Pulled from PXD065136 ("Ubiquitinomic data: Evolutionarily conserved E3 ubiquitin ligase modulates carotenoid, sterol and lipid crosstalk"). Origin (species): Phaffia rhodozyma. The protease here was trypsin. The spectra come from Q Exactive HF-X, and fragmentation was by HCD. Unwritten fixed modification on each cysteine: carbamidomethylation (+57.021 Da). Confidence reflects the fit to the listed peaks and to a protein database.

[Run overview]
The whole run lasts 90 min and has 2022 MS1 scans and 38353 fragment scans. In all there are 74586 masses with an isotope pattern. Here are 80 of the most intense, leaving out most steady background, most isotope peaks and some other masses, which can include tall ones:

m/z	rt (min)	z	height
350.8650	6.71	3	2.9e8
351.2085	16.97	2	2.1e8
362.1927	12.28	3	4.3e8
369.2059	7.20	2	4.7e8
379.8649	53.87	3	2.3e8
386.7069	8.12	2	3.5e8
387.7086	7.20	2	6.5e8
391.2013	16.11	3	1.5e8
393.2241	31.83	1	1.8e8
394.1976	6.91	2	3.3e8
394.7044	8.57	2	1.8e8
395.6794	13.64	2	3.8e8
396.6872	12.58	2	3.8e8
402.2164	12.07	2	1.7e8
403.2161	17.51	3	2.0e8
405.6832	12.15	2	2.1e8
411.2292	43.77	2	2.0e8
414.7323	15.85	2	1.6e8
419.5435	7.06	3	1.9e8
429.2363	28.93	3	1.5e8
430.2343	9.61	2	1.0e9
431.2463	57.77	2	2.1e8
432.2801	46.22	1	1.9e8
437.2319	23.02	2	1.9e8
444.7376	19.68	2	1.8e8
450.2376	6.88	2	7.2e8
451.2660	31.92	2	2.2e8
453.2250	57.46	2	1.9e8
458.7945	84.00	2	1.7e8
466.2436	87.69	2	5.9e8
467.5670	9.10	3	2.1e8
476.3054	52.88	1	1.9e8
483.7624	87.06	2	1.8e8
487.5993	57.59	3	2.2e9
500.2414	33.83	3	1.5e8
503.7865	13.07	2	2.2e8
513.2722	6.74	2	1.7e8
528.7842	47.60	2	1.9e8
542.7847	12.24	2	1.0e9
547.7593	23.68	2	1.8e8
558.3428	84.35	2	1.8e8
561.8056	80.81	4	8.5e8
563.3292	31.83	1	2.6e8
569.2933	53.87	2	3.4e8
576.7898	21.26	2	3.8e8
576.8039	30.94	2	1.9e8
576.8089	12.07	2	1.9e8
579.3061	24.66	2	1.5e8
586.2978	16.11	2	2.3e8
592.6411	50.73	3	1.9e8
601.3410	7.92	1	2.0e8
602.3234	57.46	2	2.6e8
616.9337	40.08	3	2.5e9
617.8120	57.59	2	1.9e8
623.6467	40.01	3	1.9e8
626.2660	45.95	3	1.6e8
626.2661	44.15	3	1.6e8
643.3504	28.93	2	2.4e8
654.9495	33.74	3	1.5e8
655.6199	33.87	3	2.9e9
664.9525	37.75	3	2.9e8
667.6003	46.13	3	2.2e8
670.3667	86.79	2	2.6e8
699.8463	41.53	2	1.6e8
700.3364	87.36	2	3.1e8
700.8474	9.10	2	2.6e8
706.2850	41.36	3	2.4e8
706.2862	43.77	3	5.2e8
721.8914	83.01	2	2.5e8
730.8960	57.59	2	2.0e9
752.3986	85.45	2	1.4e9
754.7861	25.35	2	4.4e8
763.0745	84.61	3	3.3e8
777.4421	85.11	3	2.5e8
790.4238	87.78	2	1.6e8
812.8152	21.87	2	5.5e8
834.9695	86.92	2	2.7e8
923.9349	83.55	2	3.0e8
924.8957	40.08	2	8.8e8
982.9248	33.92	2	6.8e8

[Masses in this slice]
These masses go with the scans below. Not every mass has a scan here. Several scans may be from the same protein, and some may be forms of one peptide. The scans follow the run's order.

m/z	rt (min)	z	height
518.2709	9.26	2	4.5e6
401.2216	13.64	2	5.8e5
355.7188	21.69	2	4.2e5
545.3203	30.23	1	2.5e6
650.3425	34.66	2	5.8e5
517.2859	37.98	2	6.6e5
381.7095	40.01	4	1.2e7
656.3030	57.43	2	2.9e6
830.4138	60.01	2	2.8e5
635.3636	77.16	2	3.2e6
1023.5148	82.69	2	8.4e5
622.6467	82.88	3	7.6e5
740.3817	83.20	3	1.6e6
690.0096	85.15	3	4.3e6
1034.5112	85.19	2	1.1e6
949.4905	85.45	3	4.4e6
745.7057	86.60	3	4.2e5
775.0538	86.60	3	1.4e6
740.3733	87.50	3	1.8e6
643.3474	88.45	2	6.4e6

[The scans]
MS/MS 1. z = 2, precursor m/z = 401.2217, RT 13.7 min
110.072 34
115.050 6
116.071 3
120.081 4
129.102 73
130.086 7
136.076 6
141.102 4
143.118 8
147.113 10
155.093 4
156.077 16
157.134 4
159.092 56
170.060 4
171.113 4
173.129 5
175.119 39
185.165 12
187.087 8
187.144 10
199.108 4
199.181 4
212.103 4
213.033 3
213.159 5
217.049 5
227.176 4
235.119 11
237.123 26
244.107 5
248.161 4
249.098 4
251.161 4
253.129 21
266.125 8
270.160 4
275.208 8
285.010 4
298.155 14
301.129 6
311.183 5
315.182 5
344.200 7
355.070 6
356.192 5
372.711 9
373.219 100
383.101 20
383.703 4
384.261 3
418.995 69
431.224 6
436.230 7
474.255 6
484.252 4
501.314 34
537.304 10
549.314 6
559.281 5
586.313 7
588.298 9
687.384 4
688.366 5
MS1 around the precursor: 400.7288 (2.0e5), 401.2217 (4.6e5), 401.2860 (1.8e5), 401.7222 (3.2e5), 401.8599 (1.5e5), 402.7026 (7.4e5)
Match: GGWKPTR
How sure: medium
Matched peaks: y3 373.219, immonium W 159.092, y1 175.119, y4 501.314, y6++ 372.711, y5++ 344.200, b2 115.050, b3 301.129, y3-NH3 356.192, y4++ 251.161

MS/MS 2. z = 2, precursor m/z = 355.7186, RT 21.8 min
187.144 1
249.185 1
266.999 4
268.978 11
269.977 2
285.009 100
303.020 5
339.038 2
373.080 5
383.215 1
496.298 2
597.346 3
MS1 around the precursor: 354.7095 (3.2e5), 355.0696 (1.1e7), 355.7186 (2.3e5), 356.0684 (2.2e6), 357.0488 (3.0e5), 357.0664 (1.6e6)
Match: unknown

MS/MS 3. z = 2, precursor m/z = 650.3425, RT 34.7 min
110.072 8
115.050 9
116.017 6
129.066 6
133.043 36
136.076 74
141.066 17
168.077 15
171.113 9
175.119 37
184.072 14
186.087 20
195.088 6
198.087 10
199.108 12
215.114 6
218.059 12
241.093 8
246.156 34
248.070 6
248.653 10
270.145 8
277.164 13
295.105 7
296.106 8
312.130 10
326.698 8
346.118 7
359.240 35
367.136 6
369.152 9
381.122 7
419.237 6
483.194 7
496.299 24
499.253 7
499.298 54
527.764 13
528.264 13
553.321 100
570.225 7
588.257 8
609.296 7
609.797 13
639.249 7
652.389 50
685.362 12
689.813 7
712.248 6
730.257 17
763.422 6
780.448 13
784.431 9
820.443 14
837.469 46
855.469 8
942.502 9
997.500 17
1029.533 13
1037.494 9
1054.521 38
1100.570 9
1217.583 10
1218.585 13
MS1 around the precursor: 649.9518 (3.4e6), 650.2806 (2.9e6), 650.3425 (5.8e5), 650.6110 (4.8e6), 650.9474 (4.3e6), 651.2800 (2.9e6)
Match: TPASSAVADPNIR via the M+1 peak
How sure: high
Matched peaks: y4 499.298, y1 175.119, y10 1029.533, b2 199.108, a2 171.113, y7 784.431, y9 942.502, y11 1100.570, y8 855.469, b3 270.145, y8-H2O++ 419.237

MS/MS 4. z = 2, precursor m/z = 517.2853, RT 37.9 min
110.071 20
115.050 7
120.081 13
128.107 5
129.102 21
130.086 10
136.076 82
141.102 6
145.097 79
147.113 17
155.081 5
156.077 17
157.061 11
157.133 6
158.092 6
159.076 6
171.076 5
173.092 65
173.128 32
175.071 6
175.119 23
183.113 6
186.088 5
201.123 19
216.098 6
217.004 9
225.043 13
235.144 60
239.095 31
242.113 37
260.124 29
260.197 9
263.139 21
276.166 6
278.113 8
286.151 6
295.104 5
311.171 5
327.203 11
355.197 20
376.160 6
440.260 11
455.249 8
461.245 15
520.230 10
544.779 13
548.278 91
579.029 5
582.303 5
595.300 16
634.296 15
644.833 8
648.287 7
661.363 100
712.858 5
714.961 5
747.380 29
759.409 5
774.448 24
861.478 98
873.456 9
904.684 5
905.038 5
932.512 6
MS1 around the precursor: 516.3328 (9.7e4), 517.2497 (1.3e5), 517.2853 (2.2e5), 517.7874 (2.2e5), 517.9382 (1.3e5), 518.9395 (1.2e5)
Match: TASLLSNATR
How sure: high
Matched peaks: y6 661.363, y8 861.478, y5 548.278, a2 145.097, b2 173.092, b3-H2O 242.113, internal SL-CO 173.128, b3 260.124, y7 774.448, y1 175.119, b4-H2O 355.197, internal SL 201.123, y4 461.245, internal SL-H2O 183.113, y2 276.166, y9 932.512, internal AS 159.076, y1-NH3 158.092, internal NA 186.088, b2-H2O 155.081

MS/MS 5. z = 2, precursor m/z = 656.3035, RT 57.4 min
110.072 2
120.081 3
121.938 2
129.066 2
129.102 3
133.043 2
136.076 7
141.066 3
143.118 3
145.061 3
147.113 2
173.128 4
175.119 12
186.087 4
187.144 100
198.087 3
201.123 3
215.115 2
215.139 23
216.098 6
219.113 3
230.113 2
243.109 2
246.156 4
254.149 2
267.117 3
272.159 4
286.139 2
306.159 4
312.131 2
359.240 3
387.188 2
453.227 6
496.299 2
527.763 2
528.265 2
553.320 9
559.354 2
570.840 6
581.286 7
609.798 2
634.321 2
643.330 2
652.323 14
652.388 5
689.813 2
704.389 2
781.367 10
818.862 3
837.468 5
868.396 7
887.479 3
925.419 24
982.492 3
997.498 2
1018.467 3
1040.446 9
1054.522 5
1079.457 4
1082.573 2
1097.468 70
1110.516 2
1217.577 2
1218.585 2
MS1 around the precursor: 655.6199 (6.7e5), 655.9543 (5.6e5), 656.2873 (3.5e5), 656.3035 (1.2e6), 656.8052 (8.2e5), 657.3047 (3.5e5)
Match: TLGDGSEAQFMR
How sure: high
Matched peaks: a2 187.144, y10 1097.468, y8 925.419, b2 215.139, y5 652.323, y1 175.119, y6 781.367, y9 1040.446, y7 868.396, y4 581.286, y3 453.227, y10-H2O 1079.457, b3 272.159, y2 306.159, internal GS 145.061, immonium F 120.081, internal LGD 286.139, b4 387.188, b3-H2O 254.149
Probably co-isolated: GGAGSGGGSCYGCGQVGHLAR, 3+, precursor 655.62. Ions: b3 186.087, b4 243.109, y2 246.156, y3 359.240, y4 496.299, y5 553.320, y6 652.388, y8 837.468, y9 997.498, y10 1054.522, y11 1217.577

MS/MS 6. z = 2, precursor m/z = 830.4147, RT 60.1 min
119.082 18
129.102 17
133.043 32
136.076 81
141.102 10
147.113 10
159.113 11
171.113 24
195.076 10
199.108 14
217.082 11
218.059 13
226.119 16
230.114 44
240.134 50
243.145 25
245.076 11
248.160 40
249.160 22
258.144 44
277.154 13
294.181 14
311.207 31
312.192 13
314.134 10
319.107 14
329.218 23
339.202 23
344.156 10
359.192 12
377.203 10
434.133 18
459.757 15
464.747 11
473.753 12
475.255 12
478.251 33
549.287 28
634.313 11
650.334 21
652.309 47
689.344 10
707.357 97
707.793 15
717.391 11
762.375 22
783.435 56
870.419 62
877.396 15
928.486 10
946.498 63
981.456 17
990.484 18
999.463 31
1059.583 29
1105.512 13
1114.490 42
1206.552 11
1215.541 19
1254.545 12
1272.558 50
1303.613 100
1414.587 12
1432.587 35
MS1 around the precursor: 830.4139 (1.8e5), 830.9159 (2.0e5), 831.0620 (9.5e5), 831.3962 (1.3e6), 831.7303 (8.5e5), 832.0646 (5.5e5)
Match: LGSVPTDLDQATGTER
How sure: high
Matched peaks: y12 1303.613, b3-H2O 240.134, y12++ 652.309, b3 258.144, b2 171.113, b4-H2O 339.202, y7 762.375, y9 990.484, y8 877.396, y10 1105.512, y6 634.313, y11 1206.552, internal PTD 314.134
Probably co-isolated: TQNKPTIYICGTDEYGTATETK, 3+, precursor 831.06. Ions: y1 147.113, b2 230.114, y2 248.160, b3 344.156, y3 377.203, y4 478.251, y5 549.287, y6 650.334, y7 707.357, b7 783.435, y8 870.419, b8 946.498, y9 999.463, b9 1059.583, y10 1114.490, y11 1215.541, y12 1272.558, y13 1432.587

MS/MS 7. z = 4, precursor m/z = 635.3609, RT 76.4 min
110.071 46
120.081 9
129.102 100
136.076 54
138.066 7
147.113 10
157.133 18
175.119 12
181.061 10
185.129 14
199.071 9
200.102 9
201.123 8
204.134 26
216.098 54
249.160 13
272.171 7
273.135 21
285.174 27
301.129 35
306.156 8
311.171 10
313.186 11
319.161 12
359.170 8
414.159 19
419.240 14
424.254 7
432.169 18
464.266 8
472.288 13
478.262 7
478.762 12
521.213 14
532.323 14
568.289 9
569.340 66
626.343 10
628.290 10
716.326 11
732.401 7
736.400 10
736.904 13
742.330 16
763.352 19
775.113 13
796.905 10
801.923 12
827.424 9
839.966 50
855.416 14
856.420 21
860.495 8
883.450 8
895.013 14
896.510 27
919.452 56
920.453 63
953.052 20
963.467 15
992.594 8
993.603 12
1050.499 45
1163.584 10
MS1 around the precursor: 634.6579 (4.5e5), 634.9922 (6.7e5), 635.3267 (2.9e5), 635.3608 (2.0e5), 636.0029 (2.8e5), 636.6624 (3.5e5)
Match: SQLPAHLLPPRPVPTTTYPTVPR
How sure: fairly high
Matched peaks: y5 569.340, immonium Y 136.076, b2 216.098, y15++ 839.966, immonium H 110.071, y5++ 285.174, y16++ 896.510, y17++ 953.052, internal PAHLL 532.323, internal LPAH 419.240, b17-H2O++ 895.013, y21+++ 775.113, y4 472.288, y1 175.119, b3-H2O 311.171, b2-NH3 199.071, internal PAH 306.156, b8 860.495, y6 732.401, y2 272.171

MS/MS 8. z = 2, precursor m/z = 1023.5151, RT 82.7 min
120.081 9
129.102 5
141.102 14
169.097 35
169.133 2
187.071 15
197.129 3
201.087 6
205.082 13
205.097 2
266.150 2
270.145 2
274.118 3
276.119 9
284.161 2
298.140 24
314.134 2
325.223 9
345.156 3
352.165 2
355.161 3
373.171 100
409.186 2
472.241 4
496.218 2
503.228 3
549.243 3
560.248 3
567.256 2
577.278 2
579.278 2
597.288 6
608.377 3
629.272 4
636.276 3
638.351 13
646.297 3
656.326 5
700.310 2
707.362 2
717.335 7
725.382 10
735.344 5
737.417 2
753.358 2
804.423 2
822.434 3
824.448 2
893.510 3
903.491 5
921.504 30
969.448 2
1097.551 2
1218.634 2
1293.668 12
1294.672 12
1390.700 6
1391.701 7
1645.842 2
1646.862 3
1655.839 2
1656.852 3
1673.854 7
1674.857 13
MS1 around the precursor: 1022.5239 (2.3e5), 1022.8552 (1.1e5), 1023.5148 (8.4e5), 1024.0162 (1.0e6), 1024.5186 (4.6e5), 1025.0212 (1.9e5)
Match: GFFGSASVPVKPTDPSVPAEG
How sure: high
Matched peaks: y4 373.171, internal PA 169.097, internal PAE 298.140, y2-H2O 187.071, internal PA-CO 141.102, y2 205.082, internal PVKPTD 638.351, b17 13C 1674.857, y13 13C 1294.672, y13 1293.668, y3 276.119, immonium F 120.081, internal PVK 325.223, b14 13C 1391.701, b17 1673.854, internal PTDPSV 597.288, b14 1390.700, internal AE 201.087, y7 656.326, b8-H2O 735.344, y5 472.241, b17-H2O 13C 1656.852, b6-H2O 549.243, b7-H2O 636.276, y4-H2O 355.161, internal VP 197.129, b2 205.097, b8 753.358, y11 1097.551, y10 969.448, b6 567.256, internal SVP-H2O 266.150, b17-H2O 1655.839, internal SVP 284.161, internal VP-CO 169.133, b3 352.165, internal PTD 314.134, b4 409.186, b5 496.218

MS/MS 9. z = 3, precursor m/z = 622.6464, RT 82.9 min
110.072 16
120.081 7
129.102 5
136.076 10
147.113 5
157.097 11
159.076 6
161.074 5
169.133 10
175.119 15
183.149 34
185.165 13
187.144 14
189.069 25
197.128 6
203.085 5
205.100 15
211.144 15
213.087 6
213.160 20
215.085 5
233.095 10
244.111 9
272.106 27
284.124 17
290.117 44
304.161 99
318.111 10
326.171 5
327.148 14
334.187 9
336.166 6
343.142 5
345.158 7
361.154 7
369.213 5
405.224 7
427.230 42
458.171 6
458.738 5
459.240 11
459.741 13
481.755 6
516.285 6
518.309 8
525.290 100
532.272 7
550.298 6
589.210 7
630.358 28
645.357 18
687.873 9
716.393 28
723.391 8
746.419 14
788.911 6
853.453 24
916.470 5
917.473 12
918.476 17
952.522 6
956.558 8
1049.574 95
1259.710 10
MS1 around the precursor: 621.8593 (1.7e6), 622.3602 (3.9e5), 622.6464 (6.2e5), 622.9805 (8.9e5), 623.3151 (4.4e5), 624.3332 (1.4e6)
Match: MGTMADPIPVHAIIDER
How sure: high
Matched peaks: y9++ 525.290, y2 304.161, y9 1049.574, b3 290.117, y7++ 427.230, internal PI-CO 183.149, y6 716.393, y11++ 630.358, b3-H2O 272.106, b2 189.069, y7 853.453, y5 645.357, internal ADP 284.124, immonium H 110.072, internal PI 211.144, y1 175.119, internal TM-CO 205.100, y11 1259.710, internal MAD 318.111, internal PV-CO 169.133, internal TM 233.095, y12++ 687.873, internal PVH 334.187, y13++ 723.391, internal PVHAI 518.309, y4 532.272, internal GTMA 361.154, b6-H2O 589.210, internal PVHA 405.224, y9-H2O++ 516.285, y8 952.522, internal GT 159.076, internal DP 213.087, internal PV 197.128, y14++ 788.911, internal TM-H2O 215.085, a2 161.074, internal MA 203.085, internal DPI 326.171

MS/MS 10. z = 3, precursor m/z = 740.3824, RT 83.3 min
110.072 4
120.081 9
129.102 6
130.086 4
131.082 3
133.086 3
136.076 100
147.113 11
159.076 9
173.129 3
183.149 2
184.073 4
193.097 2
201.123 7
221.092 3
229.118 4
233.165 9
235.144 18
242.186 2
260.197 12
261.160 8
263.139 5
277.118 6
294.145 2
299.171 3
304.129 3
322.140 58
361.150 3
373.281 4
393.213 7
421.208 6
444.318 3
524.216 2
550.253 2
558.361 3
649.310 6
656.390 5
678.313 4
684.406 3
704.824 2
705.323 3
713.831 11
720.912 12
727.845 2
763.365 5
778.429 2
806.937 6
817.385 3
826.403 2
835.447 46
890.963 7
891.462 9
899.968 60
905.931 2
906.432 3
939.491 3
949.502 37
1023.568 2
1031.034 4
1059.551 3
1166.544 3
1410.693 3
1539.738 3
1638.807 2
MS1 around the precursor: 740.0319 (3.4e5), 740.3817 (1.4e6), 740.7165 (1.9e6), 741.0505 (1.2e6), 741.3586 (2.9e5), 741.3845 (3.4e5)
Match: no peptide assigned

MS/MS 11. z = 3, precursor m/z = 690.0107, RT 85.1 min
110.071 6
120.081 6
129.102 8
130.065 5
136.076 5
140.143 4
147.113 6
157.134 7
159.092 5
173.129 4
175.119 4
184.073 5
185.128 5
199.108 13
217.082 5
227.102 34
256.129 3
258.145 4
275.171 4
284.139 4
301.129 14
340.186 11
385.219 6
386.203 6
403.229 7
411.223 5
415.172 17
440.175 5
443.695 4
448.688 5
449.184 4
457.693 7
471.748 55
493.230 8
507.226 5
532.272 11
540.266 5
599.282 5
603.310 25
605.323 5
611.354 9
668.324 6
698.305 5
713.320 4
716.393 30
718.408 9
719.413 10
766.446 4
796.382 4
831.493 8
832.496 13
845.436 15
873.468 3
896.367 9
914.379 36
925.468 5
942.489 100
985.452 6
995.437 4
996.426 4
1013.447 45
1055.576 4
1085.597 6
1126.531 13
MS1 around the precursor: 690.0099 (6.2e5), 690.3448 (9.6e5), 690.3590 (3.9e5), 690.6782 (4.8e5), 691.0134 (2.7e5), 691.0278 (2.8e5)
Match: YHNPWSEVIPEIAEQQK
How sure: high
Matched peaks: y8 942.489, y8++ 471.748, b8 1013.447, b7 914.379, internal PE 227.102, y6 716.393, y5 603.310, b3 415.172, y7 845.436, b2 301.129, internal PE-CO 199.108, b9 1126.531, internal IPE 340.186, y4 532.272, b7-H2O 896.367, y1-H2O 129.102, y3 403.229, b7++ 457.693, internal IA-CO 157.134, y1 147.113, a8 985.452, y3-H2O 385.219, y3-NH3 386.203, internal PEIAEQ 668.324, immonium H 110.071, b7-H2O++ 448.688, internal SE 217.082, internal PEIAE 540.266, internal PEIA 411.223, b5 698.305, immonium W 159.092, y8-NH3 925.468, b8++ 507.226, immonium Y 136.076, internal PWSEV 599.282, internal IA 185.128, b7-NH3++ 449.184, y2 275.171, y9 1055.576, internal PW 284.139, b8-NH3 996.426, b8-H2O 995.437, y2-NH3 258.145

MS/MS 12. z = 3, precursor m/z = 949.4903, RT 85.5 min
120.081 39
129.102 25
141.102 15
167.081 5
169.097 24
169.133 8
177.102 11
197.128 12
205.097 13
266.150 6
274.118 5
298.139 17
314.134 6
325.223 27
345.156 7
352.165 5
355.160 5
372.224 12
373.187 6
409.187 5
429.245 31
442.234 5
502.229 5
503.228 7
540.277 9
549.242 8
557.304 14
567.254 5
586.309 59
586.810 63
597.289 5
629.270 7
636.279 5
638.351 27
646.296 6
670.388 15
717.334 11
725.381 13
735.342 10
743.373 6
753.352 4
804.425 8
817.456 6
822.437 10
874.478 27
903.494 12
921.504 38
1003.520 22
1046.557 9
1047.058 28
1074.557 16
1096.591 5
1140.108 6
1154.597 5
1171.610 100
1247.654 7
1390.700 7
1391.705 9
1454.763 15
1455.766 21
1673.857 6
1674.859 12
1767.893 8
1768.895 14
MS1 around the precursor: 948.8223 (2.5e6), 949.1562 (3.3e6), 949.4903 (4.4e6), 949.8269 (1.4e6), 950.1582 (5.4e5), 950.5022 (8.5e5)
Match: GFFGSASVPVKPTDPSVPAEGFLQGPGAK via the M+2 peak
How sure: high
Matched peaks: y12 1171.610, y12++ 13C 586.810, y12++ 586.309, immonium F 120.081, y5 429.245, y21++ 13C 1047.058, internal PVK 325.223, y9 874.478, internal PVKPTD 638.351, y1-H2O 129.102, internal PA 169.097, y10 1003.520, y15 13C 1455.766, internal PAE 298.139, y11 1074.557, y15 1454.763, y7 670.388, internal PA-CO 141.102, y6 557.304, y18 13C 1768.895, b2 205.097, y4 372.224, b17 13C 1674.859, internal VP 197.128, a2 177.102, b8-H2O 735.342, b14 13C 1391.705, y21++ 1046.557, y6-NH3 540.277, b6-H2O 549.242, internal VP-CO 169.133, y18 1767.893, b14 1390.700, internal PAEGF 13C 503.228, b17 1673.857, internal PTD 314.134, y8 817.456, b7-H2O 636.279, b4 409.187, b3 352.165, internal PTDPSV 597.289, b6 567.254, internal PAEGF 502.229, internal PAEG 355.160, b8 753.352

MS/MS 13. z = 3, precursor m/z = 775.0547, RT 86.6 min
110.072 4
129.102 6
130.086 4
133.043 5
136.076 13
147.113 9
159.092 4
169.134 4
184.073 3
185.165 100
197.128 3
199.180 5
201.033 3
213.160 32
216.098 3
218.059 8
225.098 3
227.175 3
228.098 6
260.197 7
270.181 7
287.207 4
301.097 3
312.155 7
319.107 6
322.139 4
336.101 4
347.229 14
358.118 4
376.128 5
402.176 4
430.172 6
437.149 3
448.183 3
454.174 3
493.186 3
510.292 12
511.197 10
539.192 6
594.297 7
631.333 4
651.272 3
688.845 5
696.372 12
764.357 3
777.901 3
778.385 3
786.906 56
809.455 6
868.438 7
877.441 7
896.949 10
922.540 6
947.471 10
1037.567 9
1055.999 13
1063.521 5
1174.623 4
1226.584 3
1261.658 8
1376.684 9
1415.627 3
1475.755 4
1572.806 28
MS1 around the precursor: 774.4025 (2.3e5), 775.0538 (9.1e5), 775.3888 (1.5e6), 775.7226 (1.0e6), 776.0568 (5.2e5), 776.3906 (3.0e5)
Match: LVGCTGYPVDSHDLLWYSLK
How sure: high
Matched peaks: a2 185.165, y13++ 786.906, b2 213.160, y13 1572.806, y3 347.229, immonium Y 136.076, y18++ 1055.999, y5 696.372, y4 510.292, b9 947.471, y15++ 896.949, y1 147.113, y11 1376.684, y8 1037.567, internal GC 218.059, y10 1261.658, y14++ 868.438, b3 270.181, internal PVD 312.155, y2 260.197, y1-H2O 129.102, y7 922.540, y6 809.455, internal GCT 319.107, internal GCTG 376.128, immonium C(cam) 133.043, y11++ 688.845, internal LL-CO 199.180, y9 1174.623, internal PV-CO 169.134, immonium H 110.072, y10++ 631.333, internal TGY 322.139, y12 1475.755, y1-NH3 130.086, immonium W 159.092, internal LL 227.175, internal PV 197.128, y13-H2O++ 777.901, internal PVDSHD 651.272, internal SH 225.098, internal GCT-H2O 301.097

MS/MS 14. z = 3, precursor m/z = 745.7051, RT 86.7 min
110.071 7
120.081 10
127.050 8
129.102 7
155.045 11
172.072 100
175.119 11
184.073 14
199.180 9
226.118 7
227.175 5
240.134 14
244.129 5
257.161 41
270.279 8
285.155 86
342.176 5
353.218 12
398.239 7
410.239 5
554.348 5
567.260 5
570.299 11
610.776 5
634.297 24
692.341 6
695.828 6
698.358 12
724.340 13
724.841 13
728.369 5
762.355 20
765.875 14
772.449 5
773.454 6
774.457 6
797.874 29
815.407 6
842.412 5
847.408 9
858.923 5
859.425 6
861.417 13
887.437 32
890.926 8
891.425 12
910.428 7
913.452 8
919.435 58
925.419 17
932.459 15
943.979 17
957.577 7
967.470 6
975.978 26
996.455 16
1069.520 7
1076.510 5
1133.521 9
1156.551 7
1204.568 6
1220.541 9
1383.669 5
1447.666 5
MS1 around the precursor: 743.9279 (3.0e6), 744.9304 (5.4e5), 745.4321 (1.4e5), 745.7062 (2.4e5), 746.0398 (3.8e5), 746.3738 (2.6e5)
Match: GNIIGSVFGGLSHAYGAPM[Oxidation]TNR
How sure: high
Matched peaks: b2 172.072, b3 285.155, y18++ 919.435, a3 257.161, y18-CH4SO++ 887.437, y15++ 797.874, y19++ 975.978, y5 634.297, y7 762.355, y19-CH4SO++ 943.979, y8 925.419, y9 996.455, y9-CH4SO 932.459, y15-CH4SO++ 765.875, y8-CH4SO 861.417, y14++ 13C 724.841, y14++ 724.340, y7-CH4SO 698.358, y17++ 13C 891.425, y5-CH4SO 570.299, y1 175.119, b2-NH3 155.045, immonium F 120.081, y11 1220.541, y16++ 847.408, internal II-CO 199.180, y10 1133.521, y17++ 890.926, internal GAP 226.118, b4 398.239, y10-CH4SO 1069.520, y11-CH4SO 1156.551, y18-H2O++ 910.428, immonium H 110.071, y16-CH4SO++ 815.407, y17-CH4SO++ 13C 859.425, y13++ 695.828, y14-CH4SO++ 692.341, y19-NH3++ 967.470, y17-CH4SO++ 858.923, y10++ 567.260, internal II 227.175, y11++ 610.776, y14 1447.666, b15-H2O++ 728.369, internal GSV 244.129, y14-CH4SO 1383.669

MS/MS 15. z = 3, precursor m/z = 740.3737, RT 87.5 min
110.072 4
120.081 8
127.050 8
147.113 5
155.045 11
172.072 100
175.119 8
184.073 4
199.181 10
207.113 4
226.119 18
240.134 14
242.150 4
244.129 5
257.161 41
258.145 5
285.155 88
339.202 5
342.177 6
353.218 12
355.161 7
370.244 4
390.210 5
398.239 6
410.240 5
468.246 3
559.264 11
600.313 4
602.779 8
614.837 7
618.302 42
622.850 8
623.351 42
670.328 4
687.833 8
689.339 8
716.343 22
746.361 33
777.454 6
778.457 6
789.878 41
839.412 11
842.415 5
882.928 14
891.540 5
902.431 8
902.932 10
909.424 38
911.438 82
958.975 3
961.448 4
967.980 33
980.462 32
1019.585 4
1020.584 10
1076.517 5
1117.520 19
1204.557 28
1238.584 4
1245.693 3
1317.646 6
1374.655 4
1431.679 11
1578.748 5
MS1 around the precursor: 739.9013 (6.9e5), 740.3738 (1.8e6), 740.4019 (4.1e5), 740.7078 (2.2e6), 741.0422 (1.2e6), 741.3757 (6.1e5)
Against scan 14, this peptide measures about 15.99 Da lighter. Shared peaks include scan 14's b2, b3, b4 and y1. Shifted by that mass: that scan's y5 to 618.302, y7 to 746.361, y8 to 909.424, y9 to 980.462, y10 to 1117.520.
Match: GNIIGSVFGGLSHAYGAPMTNR
How sure: high
Matched peaks: b2 172.072, b3 285.155, y18++ 911.438, b7-H2O 623.351, y5 618.302, y15++ 789.878, a3 257.161, y8 909.424, y7 746.361, y19++ 967.980, y9 980.462, y11 1204.557, y14++ 716.343, y10 1117.520, internal GAP 226.119, y17++ 882.928, internal IGS-H2O 240.134, y16++ 839.412, b2-NH3 155.045, y10++ 559.264, y14 1431.679, y18-NH3++ 902.932, y1 175.119, y18-H2O++ 902.431, y6 689.339, y13++ 687.833, y11++ 602.779, immonium F 120.081, b4 398.239, y12 1317.646, y15 1578.748, y3 390.210, internal IGS 258.145, internal GSV 244.129, y13 1374.655, a4 370.244, immonium H 110.072, y19-H2O++ 958.975

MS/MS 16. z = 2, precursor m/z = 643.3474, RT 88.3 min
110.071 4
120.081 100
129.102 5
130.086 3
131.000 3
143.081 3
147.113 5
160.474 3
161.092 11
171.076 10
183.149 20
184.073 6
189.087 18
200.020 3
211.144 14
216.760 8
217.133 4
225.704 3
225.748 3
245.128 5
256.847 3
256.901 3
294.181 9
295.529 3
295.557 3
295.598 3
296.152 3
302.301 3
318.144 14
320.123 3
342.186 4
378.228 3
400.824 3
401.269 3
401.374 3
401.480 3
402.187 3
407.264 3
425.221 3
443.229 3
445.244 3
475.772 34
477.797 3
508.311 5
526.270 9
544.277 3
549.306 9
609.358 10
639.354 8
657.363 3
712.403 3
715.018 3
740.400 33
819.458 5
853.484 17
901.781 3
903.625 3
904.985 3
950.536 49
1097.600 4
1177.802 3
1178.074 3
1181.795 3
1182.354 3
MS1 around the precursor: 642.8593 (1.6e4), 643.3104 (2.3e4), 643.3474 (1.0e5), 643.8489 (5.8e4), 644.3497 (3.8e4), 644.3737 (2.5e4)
Match: TSFPIMTTIFK
How sure: high
Matched peaks: immonium F 120.081, y8 950.536, y8++ 475.772, y6 740.400, internal PI-CO 183.149, b2 189.087, y7 853.484, b3-H2O 318.144, internal PI 211.144, a2 161.092, b2-H2O 171.076, y5 609.358, y9++ 549.306, y2 294.181, internal FP 245.128, y1-H2O 129.102, y4 508.311, y1 147.113, y9 1097.600, internal FP-CO 217.133, internal PIM 342.186, internal PIMT 443.229, internal PIMTT 544.277, y3 407.264, y1-NH3 130.086, internal PIMTTI 657.363, internal SFPI 445.244

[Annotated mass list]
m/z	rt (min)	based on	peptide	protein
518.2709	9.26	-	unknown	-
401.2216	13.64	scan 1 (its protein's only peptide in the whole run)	GGWKPTR (uncertain)	Uncharacterized protein (A0A0F7SVD4), if the peptide is right (rests on one peptide)
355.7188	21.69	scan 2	unknown	-
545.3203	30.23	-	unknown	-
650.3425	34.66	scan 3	TPASSAVADPNIR via the M+1 peak	Ribonuclease III domain (A0A0F7SFG7)
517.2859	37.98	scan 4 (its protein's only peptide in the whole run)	TASLLSNATR	Vesicle transport protein, Use1 (A0A0F7SGU6) (rests on one peptide)
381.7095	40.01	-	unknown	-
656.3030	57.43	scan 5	TLGDGSEAQFMR	Ribonuclease III domain (A0A0F7SFG7)
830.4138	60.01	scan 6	LGSVPTDLDQATGTER	Cytochrome c oxidase, subunit Vb/COX4 (A0A0F7SPJ0)
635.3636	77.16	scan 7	SQLPAHLLPPRPVPTTTYPTVPR	Ribonuclease III domain (A0A0F7SFG7)
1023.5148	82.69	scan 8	GFFGSASVPVKPTDPSVPAEG	Cytochrome c oxidase, subunit Vb/COX4 (A0A0F7SPJ0)
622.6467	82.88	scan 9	MGTMADPIPVHAIIDER	Cytochrome c oxidase, subunit Vb/COX4 (A0A0F7SPJ0)
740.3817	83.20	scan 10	unknown	-
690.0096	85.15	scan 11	YHNPWSEVIPEIAEQQK	Cytochrome c oxidase, subunit Vb/COX4 (A0A0F7SPJ0)
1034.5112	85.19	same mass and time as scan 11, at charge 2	YHNPWSEVIPEIAEQQK	Cytochrome c oxidase, subunit Vb/COX4 (A0A0F7SPJ0)
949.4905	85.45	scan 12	GFFGSASVPVKPTDPSVPAEGFLQGPGAK via the M+2 peak	Cytochrome c oxidase, subunit Vb/COX4 (A0A0F7SPJ0)
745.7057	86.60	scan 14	GNIIGSVFGGLSHAYGAPM[Oxidation]TNR	Ribonuclease III domain (A0A0F7SFG7)
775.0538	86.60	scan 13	LVGCTGYPVDSHDLLWYSLK	Cytochrome c oxidase, subunit Vb/COX4 (A0A0F7SPJ0)
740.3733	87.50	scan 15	GNIIGSVFGGLSHAYGAPMTNR	Ribonuclease III domain (A0A0F7SFG7)
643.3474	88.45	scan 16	TSFPIMTTIFK	Ribonuclease III domain (A0A0F7SFG7)

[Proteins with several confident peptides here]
- Scans 3, 5, 7, 14, 15 and 16: 5 peptides of Ribonuclease III domain (A0A0F7SFG7, Phaffia rhodozyma). These scans cover residues 36-58, 74-84, 165-176, 204-216 and 226-247 of its 338 residues.
- Scans 6, 8, 9, 11, 12 and 13: 6 peptides of Cytochrome c oxidase, subunit Vb/COX4 (A0A0F7SPJ0, Phaffia rhodozyma). These scans cover residues 33-77, 100-136 and 154-170 of its 191 residues.